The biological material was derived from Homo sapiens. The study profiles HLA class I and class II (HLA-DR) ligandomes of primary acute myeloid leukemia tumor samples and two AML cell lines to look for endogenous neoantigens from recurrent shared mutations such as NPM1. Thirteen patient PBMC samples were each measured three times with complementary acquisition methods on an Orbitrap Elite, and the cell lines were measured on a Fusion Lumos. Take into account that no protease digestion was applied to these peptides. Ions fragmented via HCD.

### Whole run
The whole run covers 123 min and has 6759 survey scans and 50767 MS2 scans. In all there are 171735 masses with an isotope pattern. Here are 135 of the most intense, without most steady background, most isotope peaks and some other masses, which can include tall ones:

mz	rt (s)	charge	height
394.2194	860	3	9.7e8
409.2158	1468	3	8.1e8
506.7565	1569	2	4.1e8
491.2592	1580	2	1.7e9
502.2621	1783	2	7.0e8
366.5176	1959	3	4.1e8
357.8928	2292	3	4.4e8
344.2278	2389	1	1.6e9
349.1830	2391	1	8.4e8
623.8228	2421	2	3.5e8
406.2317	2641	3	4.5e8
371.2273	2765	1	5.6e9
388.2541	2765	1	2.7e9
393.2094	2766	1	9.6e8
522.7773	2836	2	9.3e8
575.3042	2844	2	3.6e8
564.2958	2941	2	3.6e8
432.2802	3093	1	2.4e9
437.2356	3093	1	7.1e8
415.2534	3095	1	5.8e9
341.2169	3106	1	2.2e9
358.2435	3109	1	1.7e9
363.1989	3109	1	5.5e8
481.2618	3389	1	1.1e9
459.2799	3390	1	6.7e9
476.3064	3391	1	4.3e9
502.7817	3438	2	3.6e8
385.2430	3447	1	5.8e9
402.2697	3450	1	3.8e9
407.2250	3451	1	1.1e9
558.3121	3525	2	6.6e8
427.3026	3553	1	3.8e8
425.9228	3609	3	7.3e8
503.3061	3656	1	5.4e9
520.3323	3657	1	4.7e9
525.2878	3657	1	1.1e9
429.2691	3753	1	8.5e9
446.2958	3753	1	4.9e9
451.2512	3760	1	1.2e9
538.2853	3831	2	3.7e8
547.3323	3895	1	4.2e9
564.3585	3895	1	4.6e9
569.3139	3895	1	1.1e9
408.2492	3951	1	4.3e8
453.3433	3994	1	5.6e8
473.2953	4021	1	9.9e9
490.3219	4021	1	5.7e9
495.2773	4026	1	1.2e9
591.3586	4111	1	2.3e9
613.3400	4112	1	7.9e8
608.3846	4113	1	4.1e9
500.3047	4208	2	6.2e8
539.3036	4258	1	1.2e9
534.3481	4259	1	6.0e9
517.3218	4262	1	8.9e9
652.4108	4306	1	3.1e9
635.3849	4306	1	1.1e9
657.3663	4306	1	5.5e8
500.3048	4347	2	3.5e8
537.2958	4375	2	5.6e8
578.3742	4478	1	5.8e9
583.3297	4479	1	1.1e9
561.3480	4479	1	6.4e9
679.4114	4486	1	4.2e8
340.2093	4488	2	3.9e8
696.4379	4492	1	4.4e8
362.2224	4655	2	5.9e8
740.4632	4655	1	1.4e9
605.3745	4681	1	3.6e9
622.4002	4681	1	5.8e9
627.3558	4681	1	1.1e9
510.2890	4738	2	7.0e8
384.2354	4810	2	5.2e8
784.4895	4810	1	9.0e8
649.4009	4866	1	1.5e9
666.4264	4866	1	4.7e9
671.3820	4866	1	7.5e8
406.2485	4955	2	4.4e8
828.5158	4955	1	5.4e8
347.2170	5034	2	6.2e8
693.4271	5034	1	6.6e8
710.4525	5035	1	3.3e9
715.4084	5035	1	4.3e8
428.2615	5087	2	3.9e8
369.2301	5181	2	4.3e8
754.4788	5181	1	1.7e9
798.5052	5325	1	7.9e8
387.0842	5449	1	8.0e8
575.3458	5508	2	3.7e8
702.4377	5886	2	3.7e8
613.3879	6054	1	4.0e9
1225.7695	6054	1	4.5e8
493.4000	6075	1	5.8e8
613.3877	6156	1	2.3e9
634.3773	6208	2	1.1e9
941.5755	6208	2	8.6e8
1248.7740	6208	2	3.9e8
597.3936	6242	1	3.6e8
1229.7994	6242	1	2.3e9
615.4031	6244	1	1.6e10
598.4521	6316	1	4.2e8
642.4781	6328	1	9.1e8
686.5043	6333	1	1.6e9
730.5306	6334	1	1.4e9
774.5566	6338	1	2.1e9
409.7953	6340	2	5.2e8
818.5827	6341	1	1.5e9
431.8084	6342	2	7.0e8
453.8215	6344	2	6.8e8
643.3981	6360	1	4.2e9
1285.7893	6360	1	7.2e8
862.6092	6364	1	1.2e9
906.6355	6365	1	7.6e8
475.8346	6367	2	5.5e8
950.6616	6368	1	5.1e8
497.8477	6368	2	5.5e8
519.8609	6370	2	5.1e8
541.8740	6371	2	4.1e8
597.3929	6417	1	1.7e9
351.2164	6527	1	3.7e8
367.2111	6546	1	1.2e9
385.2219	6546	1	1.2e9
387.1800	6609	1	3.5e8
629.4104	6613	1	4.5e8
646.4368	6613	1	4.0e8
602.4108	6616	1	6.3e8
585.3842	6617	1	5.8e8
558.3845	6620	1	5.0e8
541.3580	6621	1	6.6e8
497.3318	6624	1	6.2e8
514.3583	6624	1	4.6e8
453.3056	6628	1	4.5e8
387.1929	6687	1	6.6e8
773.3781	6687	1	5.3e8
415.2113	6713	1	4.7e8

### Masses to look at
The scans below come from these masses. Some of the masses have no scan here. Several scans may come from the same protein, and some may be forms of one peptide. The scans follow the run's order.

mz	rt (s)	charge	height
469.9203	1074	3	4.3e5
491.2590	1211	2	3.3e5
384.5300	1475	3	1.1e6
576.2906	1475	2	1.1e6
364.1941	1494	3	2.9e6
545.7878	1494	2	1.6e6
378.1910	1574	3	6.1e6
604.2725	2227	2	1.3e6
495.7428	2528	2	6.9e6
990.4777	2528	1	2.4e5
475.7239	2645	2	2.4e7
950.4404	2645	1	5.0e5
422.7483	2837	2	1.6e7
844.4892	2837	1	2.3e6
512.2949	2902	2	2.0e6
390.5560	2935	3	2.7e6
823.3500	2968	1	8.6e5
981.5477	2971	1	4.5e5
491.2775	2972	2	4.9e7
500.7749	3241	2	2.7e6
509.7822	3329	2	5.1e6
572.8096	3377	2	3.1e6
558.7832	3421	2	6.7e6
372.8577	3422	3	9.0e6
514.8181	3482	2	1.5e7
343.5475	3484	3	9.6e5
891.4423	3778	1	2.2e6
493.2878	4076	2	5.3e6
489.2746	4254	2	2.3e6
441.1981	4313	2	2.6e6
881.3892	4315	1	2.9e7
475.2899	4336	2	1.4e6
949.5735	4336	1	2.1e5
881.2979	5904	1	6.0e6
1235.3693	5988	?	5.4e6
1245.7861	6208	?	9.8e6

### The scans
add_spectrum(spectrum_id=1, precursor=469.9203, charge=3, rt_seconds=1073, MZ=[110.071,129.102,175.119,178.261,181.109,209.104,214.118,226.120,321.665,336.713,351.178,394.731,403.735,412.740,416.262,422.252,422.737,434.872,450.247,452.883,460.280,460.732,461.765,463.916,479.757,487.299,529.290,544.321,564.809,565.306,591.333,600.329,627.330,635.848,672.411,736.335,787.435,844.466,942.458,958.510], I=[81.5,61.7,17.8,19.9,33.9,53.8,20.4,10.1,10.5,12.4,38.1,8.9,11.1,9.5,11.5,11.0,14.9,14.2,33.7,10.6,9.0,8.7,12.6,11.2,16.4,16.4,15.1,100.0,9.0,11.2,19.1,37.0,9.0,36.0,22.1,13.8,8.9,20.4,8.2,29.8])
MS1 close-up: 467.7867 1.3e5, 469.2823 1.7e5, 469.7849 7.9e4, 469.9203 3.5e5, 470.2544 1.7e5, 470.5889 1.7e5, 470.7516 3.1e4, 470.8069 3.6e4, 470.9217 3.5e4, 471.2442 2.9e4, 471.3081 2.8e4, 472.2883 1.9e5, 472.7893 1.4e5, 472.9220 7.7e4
Interpreted peaks:
- 544.32: y5
- 110.07: immonium H
- 209.10: b2
- 351.18: b4
- 600.33: y12^2
- 635.85: y13^2
- 181.11: a2
- 450.25: b5
- 958.51: y9
- 672.41: y6
- 214.12: VN internal
- 844.47: y8
- 175.12: y1
- 487.30: y4
- 479.76: y9^2
- 529.29: y10^2
- 422.74: y8^2
- 736.34: b8
- 336.71: y6^2
- 416.26: y3
- 463.92: precursor-18^3
- 565.31: y11^2 iso1
- 422.25: a5
- 627.33: y13-17^2
- 564.81: y11^2
- 787.44: y7
Possible peptides:
1. HAAAVNGDKGALQR: 99%

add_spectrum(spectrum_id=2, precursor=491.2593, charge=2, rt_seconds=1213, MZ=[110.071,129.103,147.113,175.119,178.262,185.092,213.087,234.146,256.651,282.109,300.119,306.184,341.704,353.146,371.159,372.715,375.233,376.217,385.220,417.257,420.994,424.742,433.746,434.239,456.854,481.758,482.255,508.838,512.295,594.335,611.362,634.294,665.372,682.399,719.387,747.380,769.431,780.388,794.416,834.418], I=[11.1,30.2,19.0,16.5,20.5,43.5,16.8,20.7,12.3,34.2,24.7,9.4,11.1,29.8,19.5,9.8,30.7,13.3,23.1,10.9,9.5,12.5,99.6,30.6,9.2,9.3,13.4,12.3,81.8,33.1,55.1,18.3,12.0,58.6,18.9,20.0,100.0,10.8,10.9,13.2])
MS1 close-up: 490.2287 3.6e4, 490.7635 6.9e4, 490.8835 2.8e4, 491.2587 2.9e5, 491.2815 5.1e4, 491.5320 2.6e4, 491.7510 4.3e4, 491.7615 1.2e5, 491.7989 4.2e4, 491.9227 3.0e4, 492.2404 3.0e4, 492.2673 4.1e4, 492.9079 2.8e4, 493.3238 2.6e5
Interpreted peaks:
- 769.43: y7
- 433.75: y8^2
- 512.30: y4
- 682.40: y6
- 611.36: y5
- 185.09: a2
- 282.11: b3-18
- 594.34: y5-17
- 375.23: y3
- 353.15: b4-18
- 300.12: b3
- 385.22: y7^2
- 371.16: b4
- 213.09: b2
- 175.12: y1
- 482.26: precursor-18^2
- 376.22: y7-18^2
- 424.74: y8-18^2
- 256.65: y4^2
- 665.37: y6-17
- 341.70: y6^2
- 110.07: immonium H
- 306.18: y5^2
Possible peptides:
1. DPSAVHTVR: 99%

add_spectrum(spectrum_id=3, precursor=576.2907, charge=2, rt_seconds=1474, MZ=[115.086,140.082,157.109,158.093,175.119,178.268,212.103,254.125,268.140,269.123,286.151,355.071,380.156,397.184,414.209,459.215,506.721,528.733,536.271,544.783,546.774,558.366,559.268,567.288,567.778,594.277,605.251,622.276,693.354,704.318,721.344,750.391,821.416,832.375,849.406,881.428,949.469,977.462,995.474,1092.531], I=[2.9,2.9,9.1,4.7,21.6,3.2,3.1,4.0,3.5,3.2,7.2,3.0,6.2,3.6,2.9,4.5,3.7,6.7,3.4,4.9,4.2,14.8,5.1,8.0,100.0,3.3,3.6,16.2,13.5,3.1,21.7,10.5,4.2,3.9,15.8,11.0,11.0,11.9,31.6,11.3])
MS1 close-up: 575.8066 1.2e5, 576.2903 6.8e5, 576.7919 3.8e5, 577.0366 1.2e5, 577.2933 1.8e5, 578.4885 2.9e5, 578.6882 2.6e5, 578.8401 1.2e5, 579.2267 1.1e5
Interpreted peaks:
- 567.78: precursor-17^2
- 995.47: y8
- 721.34: b6
- 175.12: y1
- 622.28: b5
- 849.41: b7
- 693.35: a6
- 977.46: b8
- 881.43: y7
- 949.47: a8
- 750.39: y6
- 157.11: y1-18
- 567.29: precursor-18^2
- 286.15: y2-17
- 158.09: y1-17
- 459.22: b4
- 254.13: b2-17
- 832.38: b7-17
- 605.25: b5-17
- 704.32: b6-17
- 414.21: y3-17
Possible peptides:
1. RNMGYVQQR: 99%

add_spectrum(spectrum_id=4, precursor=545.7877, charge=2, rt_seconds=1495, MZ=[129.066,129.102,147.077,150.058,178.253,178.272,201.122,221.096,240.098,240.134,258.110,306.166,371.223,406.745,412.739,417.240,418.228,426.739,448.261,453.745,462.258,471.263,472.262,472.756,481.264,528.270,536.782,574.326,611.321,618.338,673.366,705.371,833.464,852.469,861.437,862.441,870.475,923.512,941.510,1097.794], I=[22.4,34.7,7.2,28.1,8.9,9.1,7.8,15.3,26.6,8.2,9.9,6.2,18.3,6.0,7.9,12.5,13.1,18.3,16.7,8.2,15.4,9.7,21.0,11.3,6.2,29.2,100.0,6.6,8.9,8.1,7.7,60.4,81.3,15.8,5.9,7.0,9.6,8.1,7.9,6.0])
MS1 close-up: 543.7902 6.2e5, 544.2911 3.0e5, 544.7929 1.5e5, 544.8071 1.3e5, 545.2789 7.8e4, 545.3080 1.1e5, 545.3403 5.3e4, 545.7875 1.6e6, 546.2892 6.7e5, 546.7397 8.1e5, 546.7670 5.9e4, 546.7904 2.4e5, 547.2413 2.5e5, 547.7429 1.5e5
Interpreted peaks:
- 536.78: precursor-18^2
- 833.46: y7
- 705.37: y6
- 150.06: y1
- 240.10: b2-18
- 472.26: y8-18^2
- 426.74: b7-18^2
- 852.47: b7-18
- 462.26: b8-18^2
- 221.10: y2
- 417.24: y7^2
- 472.76: y8-17^2
- 258.11: b2
- 471.26: b8^2
- 870.48: b7
- 611.32: b5-18
- 618.34: y5
- 923.51: b8-18
- 941.51: b8
- 481.26: y8^2
- 306.17: b5-18^2
Possible peptides:
1. EQKSRIQAM: 99%

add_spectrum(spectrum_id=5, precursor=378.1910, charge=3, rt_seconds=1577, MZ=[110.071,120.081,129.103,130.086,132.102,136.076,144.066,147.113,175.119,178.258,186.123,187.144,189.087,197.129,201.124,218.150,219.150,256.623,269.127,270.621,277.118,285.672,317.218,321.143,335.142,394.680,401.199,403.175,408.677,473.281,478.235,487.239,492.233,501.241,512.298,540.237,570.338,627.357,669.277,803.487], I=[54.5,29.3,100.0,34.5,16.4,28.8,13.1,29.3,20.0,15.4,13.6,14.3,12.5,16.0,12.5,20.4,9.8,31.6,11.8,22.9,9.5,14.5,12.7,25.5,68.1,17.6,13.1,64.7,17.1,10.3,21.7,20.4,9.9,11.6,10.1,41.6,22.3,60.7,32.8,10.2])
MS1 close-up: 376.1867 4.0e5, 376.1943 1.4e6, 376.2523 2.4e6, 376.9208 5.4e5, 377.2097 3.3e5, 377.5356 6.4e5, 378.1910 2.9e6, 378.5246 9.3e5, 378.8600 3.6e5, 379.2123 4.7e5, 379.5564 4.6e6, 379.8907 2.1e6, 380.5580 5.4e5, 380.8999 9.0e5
Interpreted peaks:
- 129.10: y1-18
- 335.14: b5^2
- 403.18: b3
- 110.07: immonium H
- 540.24: b4
- 130.09: y1-17
- 669.28: b5
- 120.08: immonium F
- 147.11: y1
- 270.62: b4^2
- 218.15: y2
- 408.68: b6^2
- 317.22: y3
- 201.12: y2-17
- 277.12: EF internal
Possible peptides:
1. RMDHEFVAK: 99%

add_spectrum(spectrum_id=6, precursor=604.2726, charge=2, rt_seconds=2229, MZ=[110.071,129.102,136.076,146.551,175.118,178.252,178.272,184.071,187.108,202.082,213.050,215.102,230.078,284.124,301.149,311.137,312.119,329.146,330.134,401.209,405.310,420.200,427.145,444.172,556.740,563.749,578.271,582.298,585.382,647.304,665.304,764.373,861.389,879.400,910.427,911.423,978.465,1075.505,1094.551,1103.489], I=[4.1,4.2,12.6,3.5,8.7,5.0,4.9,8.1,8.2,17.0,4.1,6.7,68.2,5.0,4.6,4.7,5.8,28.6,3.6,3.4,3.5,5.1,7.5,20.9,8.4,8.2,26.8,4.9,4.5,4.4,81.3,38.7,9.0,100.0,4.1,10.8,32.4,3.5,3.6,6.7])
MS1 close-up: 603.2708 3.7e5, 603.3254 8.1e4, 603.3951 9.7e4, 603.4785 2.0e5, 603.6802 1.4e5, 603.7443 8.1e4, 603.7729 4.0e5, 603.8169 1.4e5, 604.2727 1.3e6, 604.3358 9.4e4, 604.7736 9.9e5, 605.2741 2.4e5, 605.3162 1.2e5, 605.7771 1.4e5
Interpreted peaks:
- 879.40: y8
- 665.30: y6
- 230.08: b2
- 764.37: y7
- 978.47: y9
- 329.15: b3
- 578.27: y5
- 444.17: b4
- 202.08: a2
- 861.39: y8-18
- 175.12: y1
- 187.11: VS internal
- 427.15: b4-17
- 215.10: DV internal
- 312.12: b3-17
- 420.20: y3
- 311.14: b3-18
- 301.15: a3
- 213.05: b2-17
Possible peptides:
1. NDVDVSGTMNR: 99%

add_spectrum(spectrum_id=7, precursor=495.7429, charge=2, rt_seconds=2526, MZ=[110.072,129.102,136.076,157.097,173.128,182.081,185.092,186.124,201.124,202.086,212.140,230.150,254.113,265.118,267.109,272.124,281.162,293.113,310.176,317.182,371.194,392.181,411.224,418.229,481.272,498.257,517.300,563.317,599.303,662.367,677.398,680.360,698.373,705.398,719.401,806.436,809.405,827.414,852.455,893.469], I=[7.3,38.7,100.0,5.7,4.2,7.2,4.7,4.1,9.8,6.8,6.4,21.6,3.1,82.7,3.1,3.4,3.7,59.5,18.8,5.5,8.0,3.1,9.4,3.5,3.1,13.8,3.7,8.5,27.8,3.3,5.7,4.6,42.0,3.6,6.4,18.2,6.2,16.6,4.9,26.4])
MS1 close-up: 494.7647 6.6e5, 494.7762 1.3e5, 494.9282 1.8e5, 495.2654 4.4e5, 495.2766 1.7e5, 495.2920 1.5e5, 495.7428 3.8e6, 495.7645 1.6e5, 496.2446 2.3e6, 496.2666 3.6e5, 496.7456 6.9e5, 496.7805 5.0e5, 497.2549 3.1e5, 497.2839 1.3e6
Interpreted peaks:
- 136.08: immonium Y
- 265.12: a2
- 293.11: b2
- 698.37: y6
- 599.30: y5
- 230.15: TK internal
- 310.18: y2
- 827.41: y7
- 498.26: y4
- 201.12: VT internal
- 411.22: y3
- 182.08: y1
- 212.14: TK-18 internal
- 809.41: b7
- 317.18: STK internal
- 680.36: y6-18
- 173.13: VT-28 internal
- 418.23: TSTK internal
- 392.18: b3
Possible peptides:
1. YEVTSTKY: 99%

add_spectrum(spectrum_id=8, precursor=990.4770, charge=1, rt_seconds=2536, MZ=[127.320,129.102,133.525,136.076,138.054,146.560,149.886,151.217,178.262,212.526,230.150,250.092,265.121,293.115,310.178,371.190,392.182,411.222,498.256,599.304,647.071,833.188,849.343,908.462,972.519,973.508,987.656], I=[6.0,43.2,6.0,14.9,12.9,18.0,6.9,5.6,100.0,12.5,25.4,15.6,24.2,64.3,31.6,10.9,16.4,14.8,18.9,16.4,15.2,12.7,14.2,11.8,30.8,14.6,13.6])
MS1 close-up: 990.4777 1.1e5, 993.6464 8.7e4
Same neutral mass as scan 7, in a different charge state and at about the same time. Recurring here: scan 7's b2, b3, y2, y3, y4 and y5.
Interpreted peaks:
- 293.12: b2
- 310.18: y2
- 265.12: a2
- 498.26: y4
- 599.30: y5
- 392.18: b3
- 136.08: immonium Y
- 411.22: y3
Possible peptides:
1. YEVTSTKY: 99%

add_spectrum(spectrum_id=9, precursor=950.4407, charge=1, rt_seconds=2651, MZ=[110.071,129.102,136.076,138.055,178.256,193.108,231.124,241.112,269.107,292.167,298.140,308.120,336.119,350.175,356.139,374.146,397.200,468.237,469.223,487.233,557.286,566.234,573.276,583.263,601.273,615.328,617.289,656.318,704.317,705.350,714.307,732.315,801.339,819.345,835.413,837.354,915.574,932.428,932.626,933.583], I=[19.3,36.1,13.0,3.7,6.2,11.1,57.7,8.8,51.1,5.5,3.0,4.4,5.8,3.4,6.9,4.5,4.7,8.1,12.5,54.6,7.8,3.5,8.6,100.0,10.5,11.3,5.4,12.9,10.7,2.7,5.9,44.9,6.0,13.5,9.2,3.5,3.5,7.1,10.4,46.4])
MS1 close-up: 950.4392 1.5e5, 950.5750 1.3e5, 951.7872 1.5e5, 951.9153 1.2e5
Interpreted peaks:
- 583.26: b5-18
- 487.23: y4
- 269.11: HM internal
- 732.32: b6
- 110.07: immonium H
- 819.35: b7
- 136.08: immonium Y
- 469.22: y4-18
- 615.33: y5
- 704.32: a6
- 601.27: b5
- 835.41: y7
- 241.11: HM-28 internal
- 573.28: a5
- 932.43: precursor-18
- 356.14: HMS internal
- 801.34: b7-18
- 714.31: b6-18
- 336.12: b3
- 292.17: YK internal
- 397.20: KHM internal
- 350.18: y3
Possible peptides:
1. DGYKHMSL: 99%

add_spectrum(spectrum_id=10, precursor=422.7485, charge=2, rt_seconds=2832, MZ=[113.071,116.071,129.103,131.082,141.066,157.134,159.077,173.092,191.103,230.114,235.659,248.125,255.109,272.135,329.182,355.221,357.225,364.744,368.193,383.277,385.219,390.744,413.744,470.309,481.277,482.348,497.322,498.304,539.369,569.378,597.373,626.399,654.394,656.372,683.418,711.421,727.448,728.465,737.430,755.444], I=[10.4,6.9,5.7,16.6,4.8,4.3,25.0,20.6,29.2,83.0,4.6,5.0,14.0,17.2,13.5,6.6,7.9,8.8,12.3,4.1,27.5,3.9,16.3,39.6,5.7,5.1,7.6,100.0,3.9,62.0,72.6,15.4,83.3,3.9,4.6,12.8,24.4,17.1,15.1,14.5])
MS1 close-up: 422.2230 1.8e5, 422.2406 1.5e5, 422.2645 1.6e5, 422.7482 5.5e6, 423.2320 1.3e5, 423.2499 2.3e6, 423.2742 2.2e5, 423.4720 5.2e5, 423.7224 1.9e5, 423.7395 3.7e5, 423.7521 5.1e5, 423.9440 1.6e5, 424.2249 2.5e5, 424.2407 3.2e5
Interpreted peaks:
- 498.30: b4
- 654.39: b6
- 230.11: y3-18
- 597.37: b5
- 569.38: a5
- 470.31: a4
- 191.10: y2
- 385.22: b3
- 159.08: GT internal
- 727.45: a7
- 173.09: y2-18
- 272.14: b2
- 131.08: GT-28 internal
- 413.74: precursor-18^2
- 626.40: a6
- 737.43: b7-18
- 755.44: b7
- 255.11: b2-17
- 329.18: y4-18
- 368.19: b3-17
- 357.23: a3
- 481.28: b4-17
- 482.35: RLIV internal
- 248.13: y3
- 141.07: GT-18 internal
- 383.28: RLI internal
Possible peptides:
1. DRLIVGTA: 99%

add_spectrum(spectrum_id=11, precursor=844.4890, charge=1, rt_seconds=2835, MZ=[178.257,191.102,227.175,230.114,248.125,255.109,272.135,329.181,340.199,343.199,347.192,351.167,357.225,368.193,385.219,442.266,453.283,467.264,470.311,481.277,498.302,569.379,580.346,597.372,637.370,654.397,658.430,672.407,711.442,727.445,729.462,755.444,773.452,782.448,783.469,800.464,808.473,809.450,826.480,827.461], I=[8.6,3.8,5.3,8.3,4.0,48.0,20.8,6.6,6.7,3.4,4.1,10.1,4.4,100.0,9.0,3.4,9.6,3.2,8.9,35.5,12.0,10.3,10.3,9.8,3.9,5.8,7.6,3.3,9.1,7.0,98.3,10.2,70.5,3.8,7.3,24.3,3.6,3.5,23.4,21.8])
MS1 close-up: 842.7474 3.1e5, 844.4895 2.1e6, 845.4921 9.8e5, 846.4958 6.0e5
The same neutral mass as scan 10, in a different charge state and at about the same time. The peaks in common include scan 10's b2, b3, b4, b5, b6, b7, y2 and y3.
Interpreted peaks:
- 729.46: y7
- 481.28: b4-17
- 826.48: precursor-18
- 827.46: precursor-17
- 272.14: b2
- 498.30: b4
- 580.35: b5-17
- 569.38: a5
- 755.44: b7
- 597.37: b5
- 385.22: b3
- 470.31: a4
- 230.11: y3-18
- 727.45: a7
- 329.18: y4-18
- 654.40: b6
- 227.18: LI internal
- 357.23: a3
- 347.19: y4
- 248.13: y3
- 637.37: b6-17
- 191.10: y2
- 442.27: y5-18
Possible peptides:
1. DRLIVGTA: 99%

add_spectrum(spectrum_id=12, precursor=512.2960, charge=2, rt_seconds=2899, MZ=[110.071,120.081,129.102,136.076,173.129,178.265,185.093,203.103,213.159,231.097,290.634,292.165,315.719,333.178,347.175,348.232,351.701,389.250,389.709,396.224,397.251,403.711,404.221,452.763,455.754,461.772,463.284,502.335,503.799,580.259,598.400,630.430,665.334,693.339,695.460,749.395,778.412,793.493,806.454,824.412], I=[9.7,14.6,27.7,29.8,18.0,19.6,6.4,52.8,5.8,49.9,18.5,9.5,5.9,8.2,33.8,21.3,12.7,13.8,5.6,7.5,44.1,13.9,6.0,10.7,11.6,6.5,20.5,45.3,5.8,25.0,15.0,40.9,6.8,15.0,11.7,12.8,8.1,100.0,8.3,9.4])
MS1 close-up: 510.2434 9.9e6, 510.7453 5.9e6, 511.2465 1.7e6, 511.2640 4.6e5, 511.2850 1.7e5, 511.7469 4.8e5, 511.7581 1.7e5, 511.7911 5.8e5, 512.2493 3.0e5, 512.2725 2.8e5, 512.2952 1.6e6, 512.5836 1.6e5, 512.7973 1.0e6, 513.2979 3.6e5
Interpreted peaks:
- 793.49: y6
- 203.10: a2
- 231.10: b2
- 502.34: y4
- 397.25: y6^2
- 630.43: y5
- 136.08: immonium Y
- 389.25: y3
- 452.76: y7-18^2
- 292.17: YK internal
- 396.22: b6^2
- 461.77: y7^2
- 315.72: y5^2
Possible peptides:
1. TEYKLRTL: 99%

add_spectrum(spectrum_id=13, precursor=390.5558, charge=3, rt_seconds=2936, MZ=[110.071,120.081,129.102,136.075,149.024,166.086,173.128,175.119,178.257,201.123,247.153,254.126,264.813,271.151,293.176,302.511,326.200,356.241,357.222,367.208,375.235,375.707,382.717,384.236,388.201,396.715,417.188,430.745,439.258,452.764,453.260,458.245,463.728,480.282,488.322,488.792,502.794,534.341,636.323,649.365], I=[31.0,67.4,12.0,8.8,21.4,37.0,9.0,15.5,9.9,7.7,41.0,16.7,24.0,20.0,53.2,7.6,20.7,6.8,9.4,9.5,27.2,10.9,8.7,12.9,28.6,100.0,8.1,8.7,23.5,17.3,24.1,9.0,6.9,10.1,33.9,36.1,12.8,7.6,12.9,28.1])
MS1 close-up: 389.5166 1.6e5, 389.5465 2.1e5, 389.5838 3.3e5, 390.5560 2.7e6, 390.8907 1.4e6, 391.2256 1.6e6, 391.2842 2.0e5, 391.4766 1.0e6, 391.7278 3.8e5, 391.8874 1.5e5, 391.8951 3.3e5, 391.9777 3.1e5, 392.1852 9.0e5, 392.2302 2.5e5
Interpreted peaks:
- 396.72: b6^2
- 120.08: immonium F
- 166.09: y1
- 110.07: immonium H
- 388.20: b6-17^2
- 649.37: y5
- 453.26: b7^2
- 271.15: b2
- 254.13: b2-17
- 384.24: b3
- 636.32: b5
- 502.79: b8^2
- 367.21: b3-17
- 534.34: y4
- 356.24: a3
Possible peptides:
1. NRLHDRIVF: 99%

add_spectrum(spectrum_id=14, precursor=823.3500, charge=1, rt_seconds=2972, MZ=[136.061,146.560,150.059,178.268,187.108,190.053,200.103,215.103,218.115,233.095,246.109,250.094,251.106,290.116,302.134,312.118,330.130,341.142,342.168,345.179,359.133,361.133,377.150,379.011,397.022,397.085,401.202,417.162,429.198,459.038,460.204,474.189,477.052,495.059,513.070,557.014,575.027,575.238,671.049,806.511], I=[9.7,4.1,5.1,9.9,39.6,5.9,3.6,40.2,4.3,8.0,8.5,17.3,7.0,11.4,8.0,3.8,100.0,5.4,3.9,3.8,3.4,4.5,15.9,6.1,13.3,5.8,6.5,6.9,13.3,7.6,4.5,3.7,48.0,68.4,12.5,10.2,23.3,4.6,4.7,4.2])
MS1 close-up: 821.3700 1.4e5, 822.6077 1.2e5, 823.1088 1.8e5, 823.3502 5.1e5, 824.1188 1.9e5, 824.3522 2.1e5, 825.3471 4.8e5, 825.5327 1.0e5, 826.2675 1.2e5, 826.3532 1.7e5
Interpreted peaks:
- 330.13: b3
- 215.10: b2
- 187.11: a2
- 377.15: y4-18
- 429.20: b4
- 290.12: y3-18
- 246.11: SGT internal
- 233.10: y2-18
- 302.13: a3
- 251.11: y2
- 401.20: a4
- 150.06: y1
- 345.18: VSGT internal
Possible peptides:
1. DVDVSGTM: 98%

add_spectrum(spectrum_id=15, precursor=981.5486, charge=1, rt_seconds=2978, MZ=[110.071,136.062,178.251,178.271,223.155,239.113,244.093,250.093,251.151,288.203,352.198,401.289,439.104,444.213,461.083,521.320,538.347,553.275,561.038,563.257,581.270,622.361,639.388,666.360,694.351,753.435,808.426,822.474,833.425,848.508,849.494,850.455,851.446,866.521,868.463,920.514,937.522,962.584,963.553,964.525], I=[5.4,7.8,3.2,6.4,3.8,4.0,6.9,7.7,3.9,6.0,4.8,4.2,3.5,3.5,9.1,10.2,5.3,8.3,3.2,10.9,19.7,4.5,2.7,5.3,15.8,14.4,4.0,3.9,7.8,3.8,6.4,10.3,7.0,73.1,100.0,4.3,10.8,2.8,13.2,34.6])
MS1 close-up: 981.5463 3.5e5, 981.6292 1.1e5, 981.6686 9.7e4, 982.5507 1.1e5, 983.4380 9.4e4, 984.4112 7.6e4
Interpreted peaks:
- 866.52: y7
- 964.53: precursor-17
- 581.27: b5
- 694.35: b6
- 563.26: b5-18
- 850.46: b7
- 521.32: y4-17
- 553.28: a5
- 833.43: b7-17
- 244.09: b2
- 849.49: y7-17
- 288.20: y2
- 110.07: immonium H
- 666.36: a6
- 538.35: y4
- 352.20: THI internal
- 622.36: y5-17
- 401.29: y3
- 239.11: TH internal
- 251.15: HI internal
- 223.16: HI-28 internal
- 848.51: y7-18
- 444.21: b4
- 639.39: y5
Possible peptides:
1. DQVTHIRI: 99%

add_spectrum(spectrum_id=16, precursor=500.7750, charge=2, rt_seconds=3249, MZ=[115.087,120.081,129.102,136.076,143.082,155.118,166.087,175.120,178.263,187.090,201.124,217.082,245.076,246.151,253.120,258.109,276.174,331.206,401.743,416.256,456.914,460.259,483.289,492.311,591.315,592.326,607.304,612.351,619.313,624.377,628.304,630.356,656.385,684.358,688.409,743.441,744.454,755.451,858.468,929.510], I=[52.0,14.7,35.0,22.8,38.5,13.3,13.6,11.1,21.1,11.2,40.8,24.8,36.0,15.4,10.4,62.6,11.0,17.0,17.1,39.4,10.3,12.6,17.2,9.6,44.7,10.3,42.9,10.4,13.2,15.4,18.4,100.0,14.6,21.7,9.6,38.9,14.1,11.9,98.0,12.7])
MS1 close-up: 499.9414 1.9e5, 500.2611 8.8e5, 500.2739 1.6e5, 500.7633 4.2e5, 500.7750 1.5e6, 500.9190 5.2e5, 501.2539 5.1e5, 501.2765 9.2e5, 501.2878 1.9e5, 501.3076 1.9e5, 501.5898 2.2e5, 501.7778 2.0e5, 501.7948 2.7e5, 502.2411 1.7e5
Interpreted peaks:
- 630.36: y5
- 858.47: y7
- 258.11: b3
- 115.09: a2
- 743.44: y6
- 143.08: b2
- 929.51: y8
- 612.35: y5-18
Possible peptides:
1. AADIENRVL: 99%

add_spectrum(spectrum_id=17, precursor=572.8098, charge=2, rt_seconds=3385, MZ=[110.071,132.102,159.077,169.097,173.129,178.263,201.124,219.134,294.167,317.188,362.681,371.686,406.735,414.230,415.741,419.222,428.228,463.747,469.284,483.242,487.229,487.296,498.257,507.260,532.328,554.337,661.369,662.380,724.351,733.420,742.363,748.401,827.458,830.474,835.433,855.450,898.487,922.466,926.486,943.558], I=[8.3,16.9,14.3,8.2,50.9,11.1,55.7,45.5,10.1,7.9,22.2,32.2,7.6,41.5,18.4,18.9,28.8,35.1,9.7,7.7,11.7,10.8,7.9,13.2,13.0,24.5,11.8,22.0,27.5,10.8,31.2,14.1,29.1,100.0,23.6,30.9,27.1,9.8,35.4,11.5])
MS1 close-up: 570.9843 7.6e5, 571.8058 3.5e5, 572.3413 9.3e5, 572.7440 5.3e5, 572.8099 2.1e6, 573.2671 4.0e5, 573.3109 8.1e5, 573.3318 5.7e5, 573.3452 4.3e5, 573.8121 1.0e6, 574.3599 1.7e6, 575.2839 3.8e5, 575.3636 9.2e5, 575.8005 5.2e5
Interpreted peaks:
- 201.12: y2-18
- 219.13: y2
- 926.49: b8
- 463.75: b8^2
- 371.69: b6^2
- 742.36: b6
- 855.45: b7
- 827.46: a7
- 428.23: b7^2
- 724.35: b6-18
- 898.49: a8
- 362.68: b6-18^2
- 419.22: b7-18^2
- 132.10: y1
- 159.08: AS internal
- 507.26: b9^2
- 294.17: b2
- 110.07: immonium H
- 498.26: b9-18^2
Possible peptides:
1. HRYPTSIASL: 99%

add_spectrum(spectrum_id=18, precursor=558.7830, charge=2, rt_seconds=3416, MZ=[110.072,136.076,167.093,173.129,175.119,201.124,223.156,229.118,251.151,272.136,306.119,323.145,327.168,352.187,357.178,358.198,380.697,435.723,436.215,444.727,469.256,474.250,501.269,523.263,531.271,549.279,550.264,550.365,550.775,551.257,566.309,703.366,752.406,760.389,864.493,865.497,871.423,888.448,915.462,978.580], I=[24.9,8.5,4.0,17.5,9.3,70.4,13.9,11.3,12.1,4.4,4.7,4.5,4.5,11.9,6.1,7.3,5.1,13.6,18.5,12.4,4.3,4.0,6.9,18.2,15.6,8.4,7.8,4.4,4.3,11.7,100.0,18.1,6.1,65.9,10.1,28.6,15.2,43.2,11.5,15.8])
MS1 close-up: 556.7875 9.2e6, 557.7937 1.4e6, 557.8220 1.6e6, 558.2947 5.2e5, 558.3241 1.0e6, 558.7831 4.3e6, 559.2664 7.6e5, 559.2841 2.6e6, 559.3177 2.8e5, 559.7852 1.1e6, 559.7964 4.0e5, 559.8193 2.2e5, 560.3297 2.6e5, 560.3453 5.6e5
Interpreted peaks:
- 566.31: y4
- 201.12: a2
- 760.39: y6
- 888.45: y7
- 110.07: immonium H
- 436.22: y7-17^2
- 523.26: a5
- 703.37: y5
- 871.42: y7-17
- 444.73: y7^2
- 352.19: y5^2
- 551.26: b5
- 229.12: b2
- 175.12: y1
- 549.28: y4-17
- 550.26: precursor-17^2
- 501.27: y8^2
- 357.18: b3
- 380.70: y6^2
- 323.15: QGH internal
- 469.26: y3
Possible peptides:
1. DIQGHPFFR: 99%

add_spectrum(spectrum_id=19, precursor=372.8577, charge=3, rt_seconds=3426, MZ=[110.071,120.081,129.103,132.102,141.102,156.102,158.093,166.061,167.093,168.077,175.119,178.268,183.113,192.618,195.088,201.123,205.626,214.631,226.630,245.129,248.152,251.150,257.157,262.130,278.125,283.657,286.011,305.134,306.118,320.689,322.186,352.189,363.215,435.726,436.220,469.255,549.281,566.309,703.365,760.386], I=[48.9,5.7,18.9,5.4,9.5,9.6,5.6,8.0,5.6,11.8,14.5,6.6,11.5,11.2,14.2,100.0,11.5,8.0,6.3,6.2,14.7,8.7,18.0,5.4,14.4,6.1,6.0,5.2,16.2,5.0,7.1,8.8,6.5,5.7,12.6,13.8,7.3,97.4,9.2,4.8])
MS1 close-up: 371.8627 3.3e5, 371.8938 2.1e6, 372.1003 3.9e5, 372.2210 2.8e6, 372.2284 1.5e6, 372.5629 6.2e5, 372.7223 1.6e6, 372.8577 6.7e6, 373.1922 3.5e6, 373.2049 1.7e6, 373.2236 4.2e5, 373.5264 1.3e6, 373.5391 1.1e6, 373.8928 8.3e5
The same neutral mass as scan 18, in a different charge state and at about the same time. Recurring here: scan 18's y1, y3, y4, y5, y5^2 and y6.
Interpreted peaks:
- 201.12: a2
- 566.31: y4
- 110.07: immonium H
- 175.12: y1
- 195.09: GH internal
- 469.26: y3
- 703.37: y5
- 352.19: y5^2
- 549.28: y4-17
- 322.19: y2
- 245.13: PF internal
- 283.66: y4^2
- 120.08: immonium F
- 167.09: GH-28 internal
- 158.09: y1-17
- 760.39: y6
Possible peptides:
1. DIQGHPFFR: 99%

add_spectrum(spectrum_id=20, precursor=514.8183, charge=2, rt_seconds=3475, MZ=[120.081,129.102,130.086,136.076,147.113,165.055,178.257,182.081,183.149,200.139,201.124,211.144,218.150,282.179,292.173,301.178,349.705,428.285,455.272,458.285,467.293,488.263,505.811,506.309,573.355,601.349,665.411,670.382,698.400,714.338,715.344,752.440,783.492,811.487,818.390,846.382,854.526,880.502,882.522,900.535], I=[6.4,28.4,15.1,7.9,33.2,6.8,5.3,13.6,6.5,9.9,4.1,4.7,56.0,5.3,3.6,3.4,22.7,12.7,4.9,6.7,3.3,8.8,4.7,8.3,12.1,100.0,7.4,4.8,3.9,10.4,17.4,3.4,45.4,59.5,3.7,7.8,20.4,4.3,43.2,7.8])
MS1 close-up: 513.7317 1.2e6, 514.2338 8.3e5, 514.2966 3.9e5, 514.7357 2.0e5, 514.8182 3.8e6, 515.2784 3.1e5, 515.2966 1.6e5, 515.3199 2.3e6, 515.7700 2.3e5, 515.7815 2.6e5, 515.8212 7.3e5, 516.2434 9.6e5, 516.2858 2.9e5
Interpreted peaks:
- 601.35: b5
- 811.49: b7
- 218.15: y2
- 783.49: a7
- 882.52: b8
- 147.11: y1
- 129.10: y1-18
- 349.71: b6^2
- 854.53: a8
- 130.09: y1-17
- 428.29: y4
- 573.36: a5
- 200.14: y2-18
- 488.26: b4
- 506.31: precursor-17^2
- 183.15: LP-28 internal
- 282.18: PIA internal
- 211.14: LP internal
- 505.81: precursor-18^2
- 201.12: y2-17
- 698.40: b6
- 292.17: b5-18^2
- 301.18: b5^2
Possible peptides:
1. RLMSLPIAK: 99%

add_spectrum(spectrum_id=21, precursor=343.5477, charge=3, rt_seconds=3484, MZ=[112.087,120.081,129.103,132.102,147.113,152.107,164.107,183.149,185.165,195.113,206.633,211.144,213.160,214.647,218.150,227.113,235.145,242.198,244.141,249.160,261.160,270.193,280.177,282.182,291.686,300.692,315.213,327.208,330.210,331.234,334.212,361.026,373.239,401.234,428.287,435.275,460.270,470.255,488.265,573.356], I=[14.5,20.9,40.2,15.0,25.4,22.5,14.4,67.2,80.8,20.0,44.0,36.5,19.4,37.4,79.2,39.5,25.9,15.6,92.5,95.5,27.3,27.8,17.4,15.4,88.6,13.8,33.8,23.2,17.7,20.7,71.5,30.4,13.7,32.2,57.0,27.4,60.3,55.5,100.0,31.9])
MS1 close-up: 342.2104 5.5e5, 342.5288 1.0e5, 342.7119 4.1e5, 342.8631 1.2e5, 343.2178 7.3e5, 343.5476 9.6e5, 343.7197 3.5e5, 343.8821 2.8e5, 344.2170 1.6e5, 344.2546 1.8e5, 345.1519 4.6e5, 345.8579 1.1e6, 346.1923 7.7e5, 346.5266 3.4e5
Same neutral mass as scan 20, at another charge and at about the same time. Shared peaks include that scan's b4, y1, y2 and y4.
Interpreted peaks:
- 488.27: b4
- 218.15: y2
- 460.27: a4
- 428.29: y4
- 470.26: b4-18
- 129.10: y1-18
- 214.65: y4^2
- 401.23: b3
- 270.19: b2
- 147.11: y1
- 331.23: y3
- 242.20: a2
- 282.18: PIA internal
- 112.09: immonium R-17
- 373.24: a3
Possible peptides:
1. RLMSLPIAK: 99%

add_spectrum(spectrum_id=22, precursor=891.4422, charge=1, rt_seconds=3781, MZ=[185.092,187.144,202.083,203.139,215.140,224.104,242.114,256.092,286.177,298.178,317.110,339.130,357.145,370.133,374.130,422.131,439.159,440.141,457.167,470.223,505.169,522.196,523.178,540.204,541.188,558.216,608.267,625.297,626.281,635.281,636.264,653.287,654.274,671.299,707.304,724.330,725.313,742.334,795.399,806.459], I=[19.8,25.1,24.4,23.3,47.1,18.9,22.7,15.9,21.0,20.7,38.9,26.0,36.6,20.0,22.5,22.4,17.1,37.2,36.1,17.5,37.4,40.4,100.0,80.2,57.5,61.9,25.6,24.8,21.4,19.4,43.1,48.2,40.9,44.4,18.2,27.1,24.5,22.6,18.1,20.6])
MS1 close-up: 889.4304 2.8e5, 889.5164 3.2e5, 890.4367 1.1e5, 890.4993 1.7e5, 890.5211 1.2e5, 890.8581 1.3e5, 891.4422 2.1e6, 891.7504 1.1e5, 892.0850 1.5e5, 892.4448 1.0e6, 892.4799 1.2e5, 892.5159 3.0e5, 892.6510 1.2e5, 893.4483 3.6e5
Interpreted peaks:
- 558.22: b6-18
- 671.30: b7-18
- 317.11: b3
- 457.17: b5-18
- 202.08: b2
- 203.14: y2
- 742.33: b8-18
- 374.13: b4
- 286.18: TLA internal
Possible peptides:
1. SNDGTTLAI: 99%

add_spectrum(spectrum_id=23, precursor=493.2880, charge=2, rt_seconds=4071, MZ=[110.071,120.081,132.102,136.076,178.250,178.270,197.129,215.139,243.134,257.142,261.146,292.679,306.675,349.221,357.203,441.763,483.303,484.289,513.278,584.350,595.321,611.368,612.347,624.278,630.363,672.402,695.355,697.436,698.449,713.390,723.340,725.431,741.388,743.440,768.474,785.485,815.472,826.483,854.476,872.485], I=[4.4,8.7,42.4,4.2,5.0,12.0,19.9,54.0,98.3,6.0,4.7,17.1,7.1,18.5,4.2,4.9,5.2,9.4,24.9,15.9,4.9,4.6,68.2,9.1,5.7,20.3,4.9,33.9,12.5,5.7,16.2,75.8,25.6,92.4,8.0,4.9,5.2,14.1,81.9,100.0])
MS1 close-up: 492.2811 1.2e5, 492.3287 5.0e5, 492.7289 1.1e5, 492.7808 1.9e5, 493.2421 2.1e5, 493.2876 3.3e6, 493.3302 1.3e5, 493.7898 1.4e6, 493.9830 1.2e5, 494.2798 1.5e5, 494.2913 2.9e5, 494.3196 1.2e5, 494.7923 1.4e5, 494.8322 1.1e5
Interpreted peaks:
- 872.49: y7
- 243.13: b2
- 743.44: y6
- 854.48: b7
- 725.43: b6
- 612.35: b5
- 215.14: a2
- 132.10: y1
- 697.44: a6
- 513.28: b4
- 584.35: a5
- 826.48: a7
- 306.68: b5^2
- 257.14: b4^2
- 483.30: NRVL internal
- 595.32: b5-17
- 261.15: y2
Possible peptides:
1. IENRVLEL: 99%

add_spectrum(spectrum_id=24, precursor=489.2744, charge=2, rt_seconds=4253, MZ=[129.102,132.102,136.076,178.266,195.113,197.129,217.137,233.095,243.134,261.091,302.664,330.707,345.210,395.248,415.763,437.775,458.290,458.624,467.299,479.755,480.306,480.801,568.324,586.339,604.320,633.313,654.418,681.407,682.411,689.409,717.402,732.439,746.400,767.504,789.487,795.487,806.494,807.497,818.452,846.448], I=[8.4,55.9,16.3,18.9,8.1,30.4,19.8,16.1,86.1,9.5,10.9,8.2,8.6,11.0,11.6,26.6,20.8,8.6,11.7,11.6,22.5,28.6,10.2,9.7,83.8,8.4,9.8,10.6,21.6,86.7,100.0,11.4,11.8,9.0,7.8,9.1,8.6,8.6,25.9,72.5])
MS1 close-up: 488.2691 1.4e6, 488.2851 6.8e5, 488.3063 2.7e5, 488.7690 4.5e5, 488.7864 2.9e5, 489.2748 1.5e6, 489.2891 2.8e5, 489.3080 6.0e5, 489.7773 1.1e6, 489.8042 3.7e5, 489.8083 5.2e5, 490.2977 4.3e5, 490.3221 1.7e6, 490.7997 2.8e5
Interpreted peaks:
- 717.40: b6
- 689.41: a6
- 243.13: y2-18
- 604.32: b5
- 846.45: b7
- 132.10: y1
- 818.45: a7
- 136.08: immonium Y
- 302.66: b5^2
Possible peptides:
1. IRNYGIEL: 65%

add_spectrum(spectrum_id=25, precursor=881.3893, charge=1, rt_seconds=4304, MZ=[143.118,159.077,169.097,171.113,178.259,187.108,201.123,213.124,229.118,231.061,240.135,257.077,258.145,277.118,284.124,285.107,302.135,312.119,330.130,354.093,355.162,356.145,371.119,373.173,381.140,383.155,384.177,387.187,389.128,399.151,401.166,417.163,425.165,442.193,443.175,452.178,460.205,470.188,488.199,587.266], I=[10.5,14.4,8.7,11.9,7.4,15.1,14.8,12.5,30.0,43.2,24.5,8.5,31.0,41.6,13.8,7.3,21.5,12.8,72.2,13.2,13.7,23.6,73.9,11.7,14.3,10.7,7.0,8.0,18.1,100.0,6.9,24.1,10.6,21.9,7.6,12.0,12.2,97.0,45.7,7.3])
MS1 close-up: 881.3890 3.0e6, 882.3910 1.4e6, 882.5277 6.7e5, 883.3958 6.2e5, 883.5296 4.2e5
Interpreted peaks:
- 399.15: b4-18
- 470.19: b5-18
- 330.13: b3
- 488.20: b5
- 231.06: b2
- 277.12: y2-18
- 258.15: VSA internal
- 229.12: VE internal
- 240.14: VSA-18 internal
- 417.16: b4
- 302.14: a3
- 187.11: VS internal
- 201.12: VE-28 internal
- 159.08: SA internal
- 460.21: a5
- 171.11: AV internal
- 373.17: DVSA internal
- 143.12: AV-28 internal
- 169.10: VS-18 internal
- 387.19: SAVE internal
- 587.27: b6
Possible peptides:
1. DDVSAVEF: 98%

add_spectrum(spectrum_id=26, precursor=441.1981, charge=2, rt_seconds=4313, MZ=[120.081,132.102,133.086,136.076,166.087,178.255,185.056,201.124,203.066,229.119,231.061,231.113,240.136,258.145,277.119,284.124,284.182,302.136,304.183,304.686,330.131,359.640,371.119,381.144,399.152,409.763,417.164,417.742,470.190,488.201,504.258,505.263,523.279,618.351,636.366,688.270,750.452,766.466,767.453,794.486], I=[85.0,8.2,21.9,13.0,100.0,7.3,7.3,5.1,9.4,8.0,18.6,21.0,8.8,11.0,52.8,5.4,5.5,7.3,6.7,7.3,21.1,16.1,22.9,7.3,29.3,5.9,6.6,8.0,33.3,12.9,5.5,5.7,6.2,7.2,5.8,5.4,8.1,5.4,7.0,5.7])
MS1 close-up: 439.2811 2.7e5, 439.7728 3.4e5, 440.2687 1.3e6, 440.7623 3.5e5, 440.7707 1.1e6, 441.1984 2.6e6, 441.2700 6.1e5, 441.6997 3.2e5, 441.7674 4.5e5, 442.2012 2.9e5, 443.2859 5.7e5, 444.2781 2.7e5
Same neutral mass as scan 25, at another charge and at about the same time. The peaks in common include that scan's b2, b3, b4 and b5.
Interpreted peaks:
- 166.09: y1
- 120.08: immonium F
- 277.12: y2-18
- 470.19: b5-18
- 399.15: b4-18
- 330.13: b3
- 231.06: b2
- 488.20: b5
- 258.15: VSA internal
- 203.07: a2
- 240.14: VSA-18 internal
- 229.12: VE internal
- 302.14: a3
- 417.16: b4
- 201.12: VE-28 internal
Possible peptides:
1. DDVSAVEF: 95%

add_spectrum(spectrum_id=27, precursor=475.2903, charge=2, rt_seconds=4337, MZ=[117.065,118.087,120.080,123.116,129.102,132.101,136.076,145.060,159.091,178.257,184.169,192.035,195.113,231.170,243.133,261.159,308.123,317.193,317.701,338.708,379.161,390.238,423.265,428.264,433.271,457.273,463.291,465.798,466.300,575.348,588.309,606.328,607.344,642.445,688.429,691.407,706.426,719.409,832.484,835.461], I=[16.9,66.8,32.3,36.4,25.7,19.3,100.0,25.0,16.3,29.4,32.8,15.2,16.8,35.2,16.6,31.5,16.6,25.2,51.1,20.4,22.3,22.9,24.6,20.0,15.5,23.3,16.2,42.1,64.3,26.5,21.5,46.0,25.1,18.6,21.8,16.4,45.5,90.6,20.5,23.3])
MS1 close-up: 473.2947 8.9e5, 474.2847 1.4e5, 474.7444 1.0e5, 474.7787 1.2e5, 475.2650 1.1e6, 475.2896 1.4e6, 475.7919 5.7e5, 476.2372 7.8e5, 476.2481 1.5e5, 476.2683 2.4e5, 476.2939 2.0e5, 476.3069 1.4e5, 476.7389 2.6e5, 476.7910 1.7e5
Interpreted peaks:
- 136.08: immonium Y
- 719.41: b7
- 118.09: y1
- 606.33: b6
- 231.17: y2
- 145.06: b2
- 379.16: b4
- 588.31: b6-18
- 832.48: b8
- 642.45: y6
- 117.07: a2
- 308.12: b3
- 691.41: a7
Possible peptides:
1. GSYAKVLLV: 99%

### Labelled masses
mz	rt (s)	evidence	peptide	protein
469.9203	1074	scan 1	HAAAVNGDKGALQR	INVS
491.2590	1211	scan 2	DPSAVHTVR	INVS
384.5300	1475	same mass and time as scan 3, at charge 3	RNMGYVQQR	BUB3
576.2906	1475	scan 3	RNMGYVQQR	BUB3
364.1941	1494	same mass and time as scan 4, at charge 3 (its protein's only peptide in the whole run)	EQKSRIQAM	ARL6IP4 (rests on one peptide)
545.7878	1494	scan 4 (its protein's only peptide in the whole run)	EQKSRIQAM	ARL6IP4 (rests on one peptide)
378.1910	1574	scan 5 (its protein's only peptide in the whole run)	RMDHEFVAK	MED18 (rests on one peptide)
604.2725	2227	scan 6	NDVDVSGTMNR	HSPA4
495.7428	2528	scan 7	YEVTSTKY	TMEM258
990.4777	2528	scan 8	YEVTSTKY	TMEM258
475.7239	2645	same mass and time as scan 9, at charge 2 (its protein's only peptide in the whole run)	DGYKHMSL	GLA (rests on one peptide)
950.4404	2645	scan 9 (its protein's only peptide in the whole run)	DGYKHMSL	GLA (rests on one peptide)
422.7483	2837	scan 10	DRLIVGTA	BUB3
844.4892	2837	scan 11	DRLIVGTA	BUB3
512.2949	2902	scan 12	TEYKLRTL	PTPN6
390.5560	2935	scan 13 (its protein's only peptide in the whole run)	NRLHDRIVF	PNPO (rests on one peptide)
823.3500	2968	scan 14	DVDVSGTM	HSPA4
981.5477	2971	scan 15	DQVTHIRI	PTPN6
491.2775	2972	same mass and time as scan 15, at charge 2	DQVTHIRI	PTPN6
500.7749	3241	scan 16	AADIENRVL	PTPN6
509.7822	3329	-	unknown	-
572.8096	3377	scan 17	HRYPTSIASL	BUB3
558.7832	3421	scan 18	DIQGHPFFR	PRKCI
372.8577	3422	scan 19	DIQGHPFFR	PRKCI
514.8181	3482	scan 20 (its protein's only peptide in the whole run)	RLMSLPIAK	C6orf89 (rests on one peptide)
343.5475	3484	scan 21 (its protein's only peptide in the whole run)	RLMSLPIAK	C6orf89 (rests on one peptide)
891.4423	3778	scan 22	SNDGTTLAI	BUB3
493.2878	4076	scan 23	IENRVLEL	PTPN6
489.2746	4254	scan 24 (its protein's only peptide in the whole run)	IRNYGIEL (uncertain)	MTHFR, if the peptide is right (rests on one peptide)
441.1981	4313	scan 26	DDVSAVEF	NOMO2 (or a close relative)
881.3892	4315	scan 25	DDVSAVEF	NOMO2 (or a close relative)
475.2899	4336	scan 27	GSYAKVLLV	PRKCI (or a close relative)
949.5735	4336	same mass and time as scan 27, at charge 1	GSYAKVLLV	PRKCI (or a close relative)
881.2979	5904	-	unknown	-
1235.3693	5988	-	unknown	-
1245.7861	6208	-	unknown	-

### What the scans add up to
- Scans 1 and 2: 2 peptides of Inversin (INVS, Q9Y283). These scans cover residues 19-32 and 194-202 of its 1065 residues.
- Scans 3, 10, 11, 17 and 22: 4 peptides of Mitotic checkpoint protein BUB3 (BUB3, O43684). These scans cover residues 148-155, 165-173, 273-282 and 285-293 of its 328 residues.
- Scans 6 and 14: 2 peptides of Heat shock 70 kDa protein 4 (HSPA4, P34932). These scans cover residues 293-303 of its 840 residues.
- Scans 12, 15, 16 and 23: 4 peptides of Tyrosine-protein phosphatase non-receptor type 6 (PTPN6, P29350). These scans cover residues 47-54, 220-230 and 388-395 of its 595 residues.
- Scans 18, 19 and 27: 2 peptides of Protein kinase C iota type (PRKCI, P41743). These scans cover residues 263-271 and 515-523 of its 596 residues. 1 of the peptides could also come from a close relative.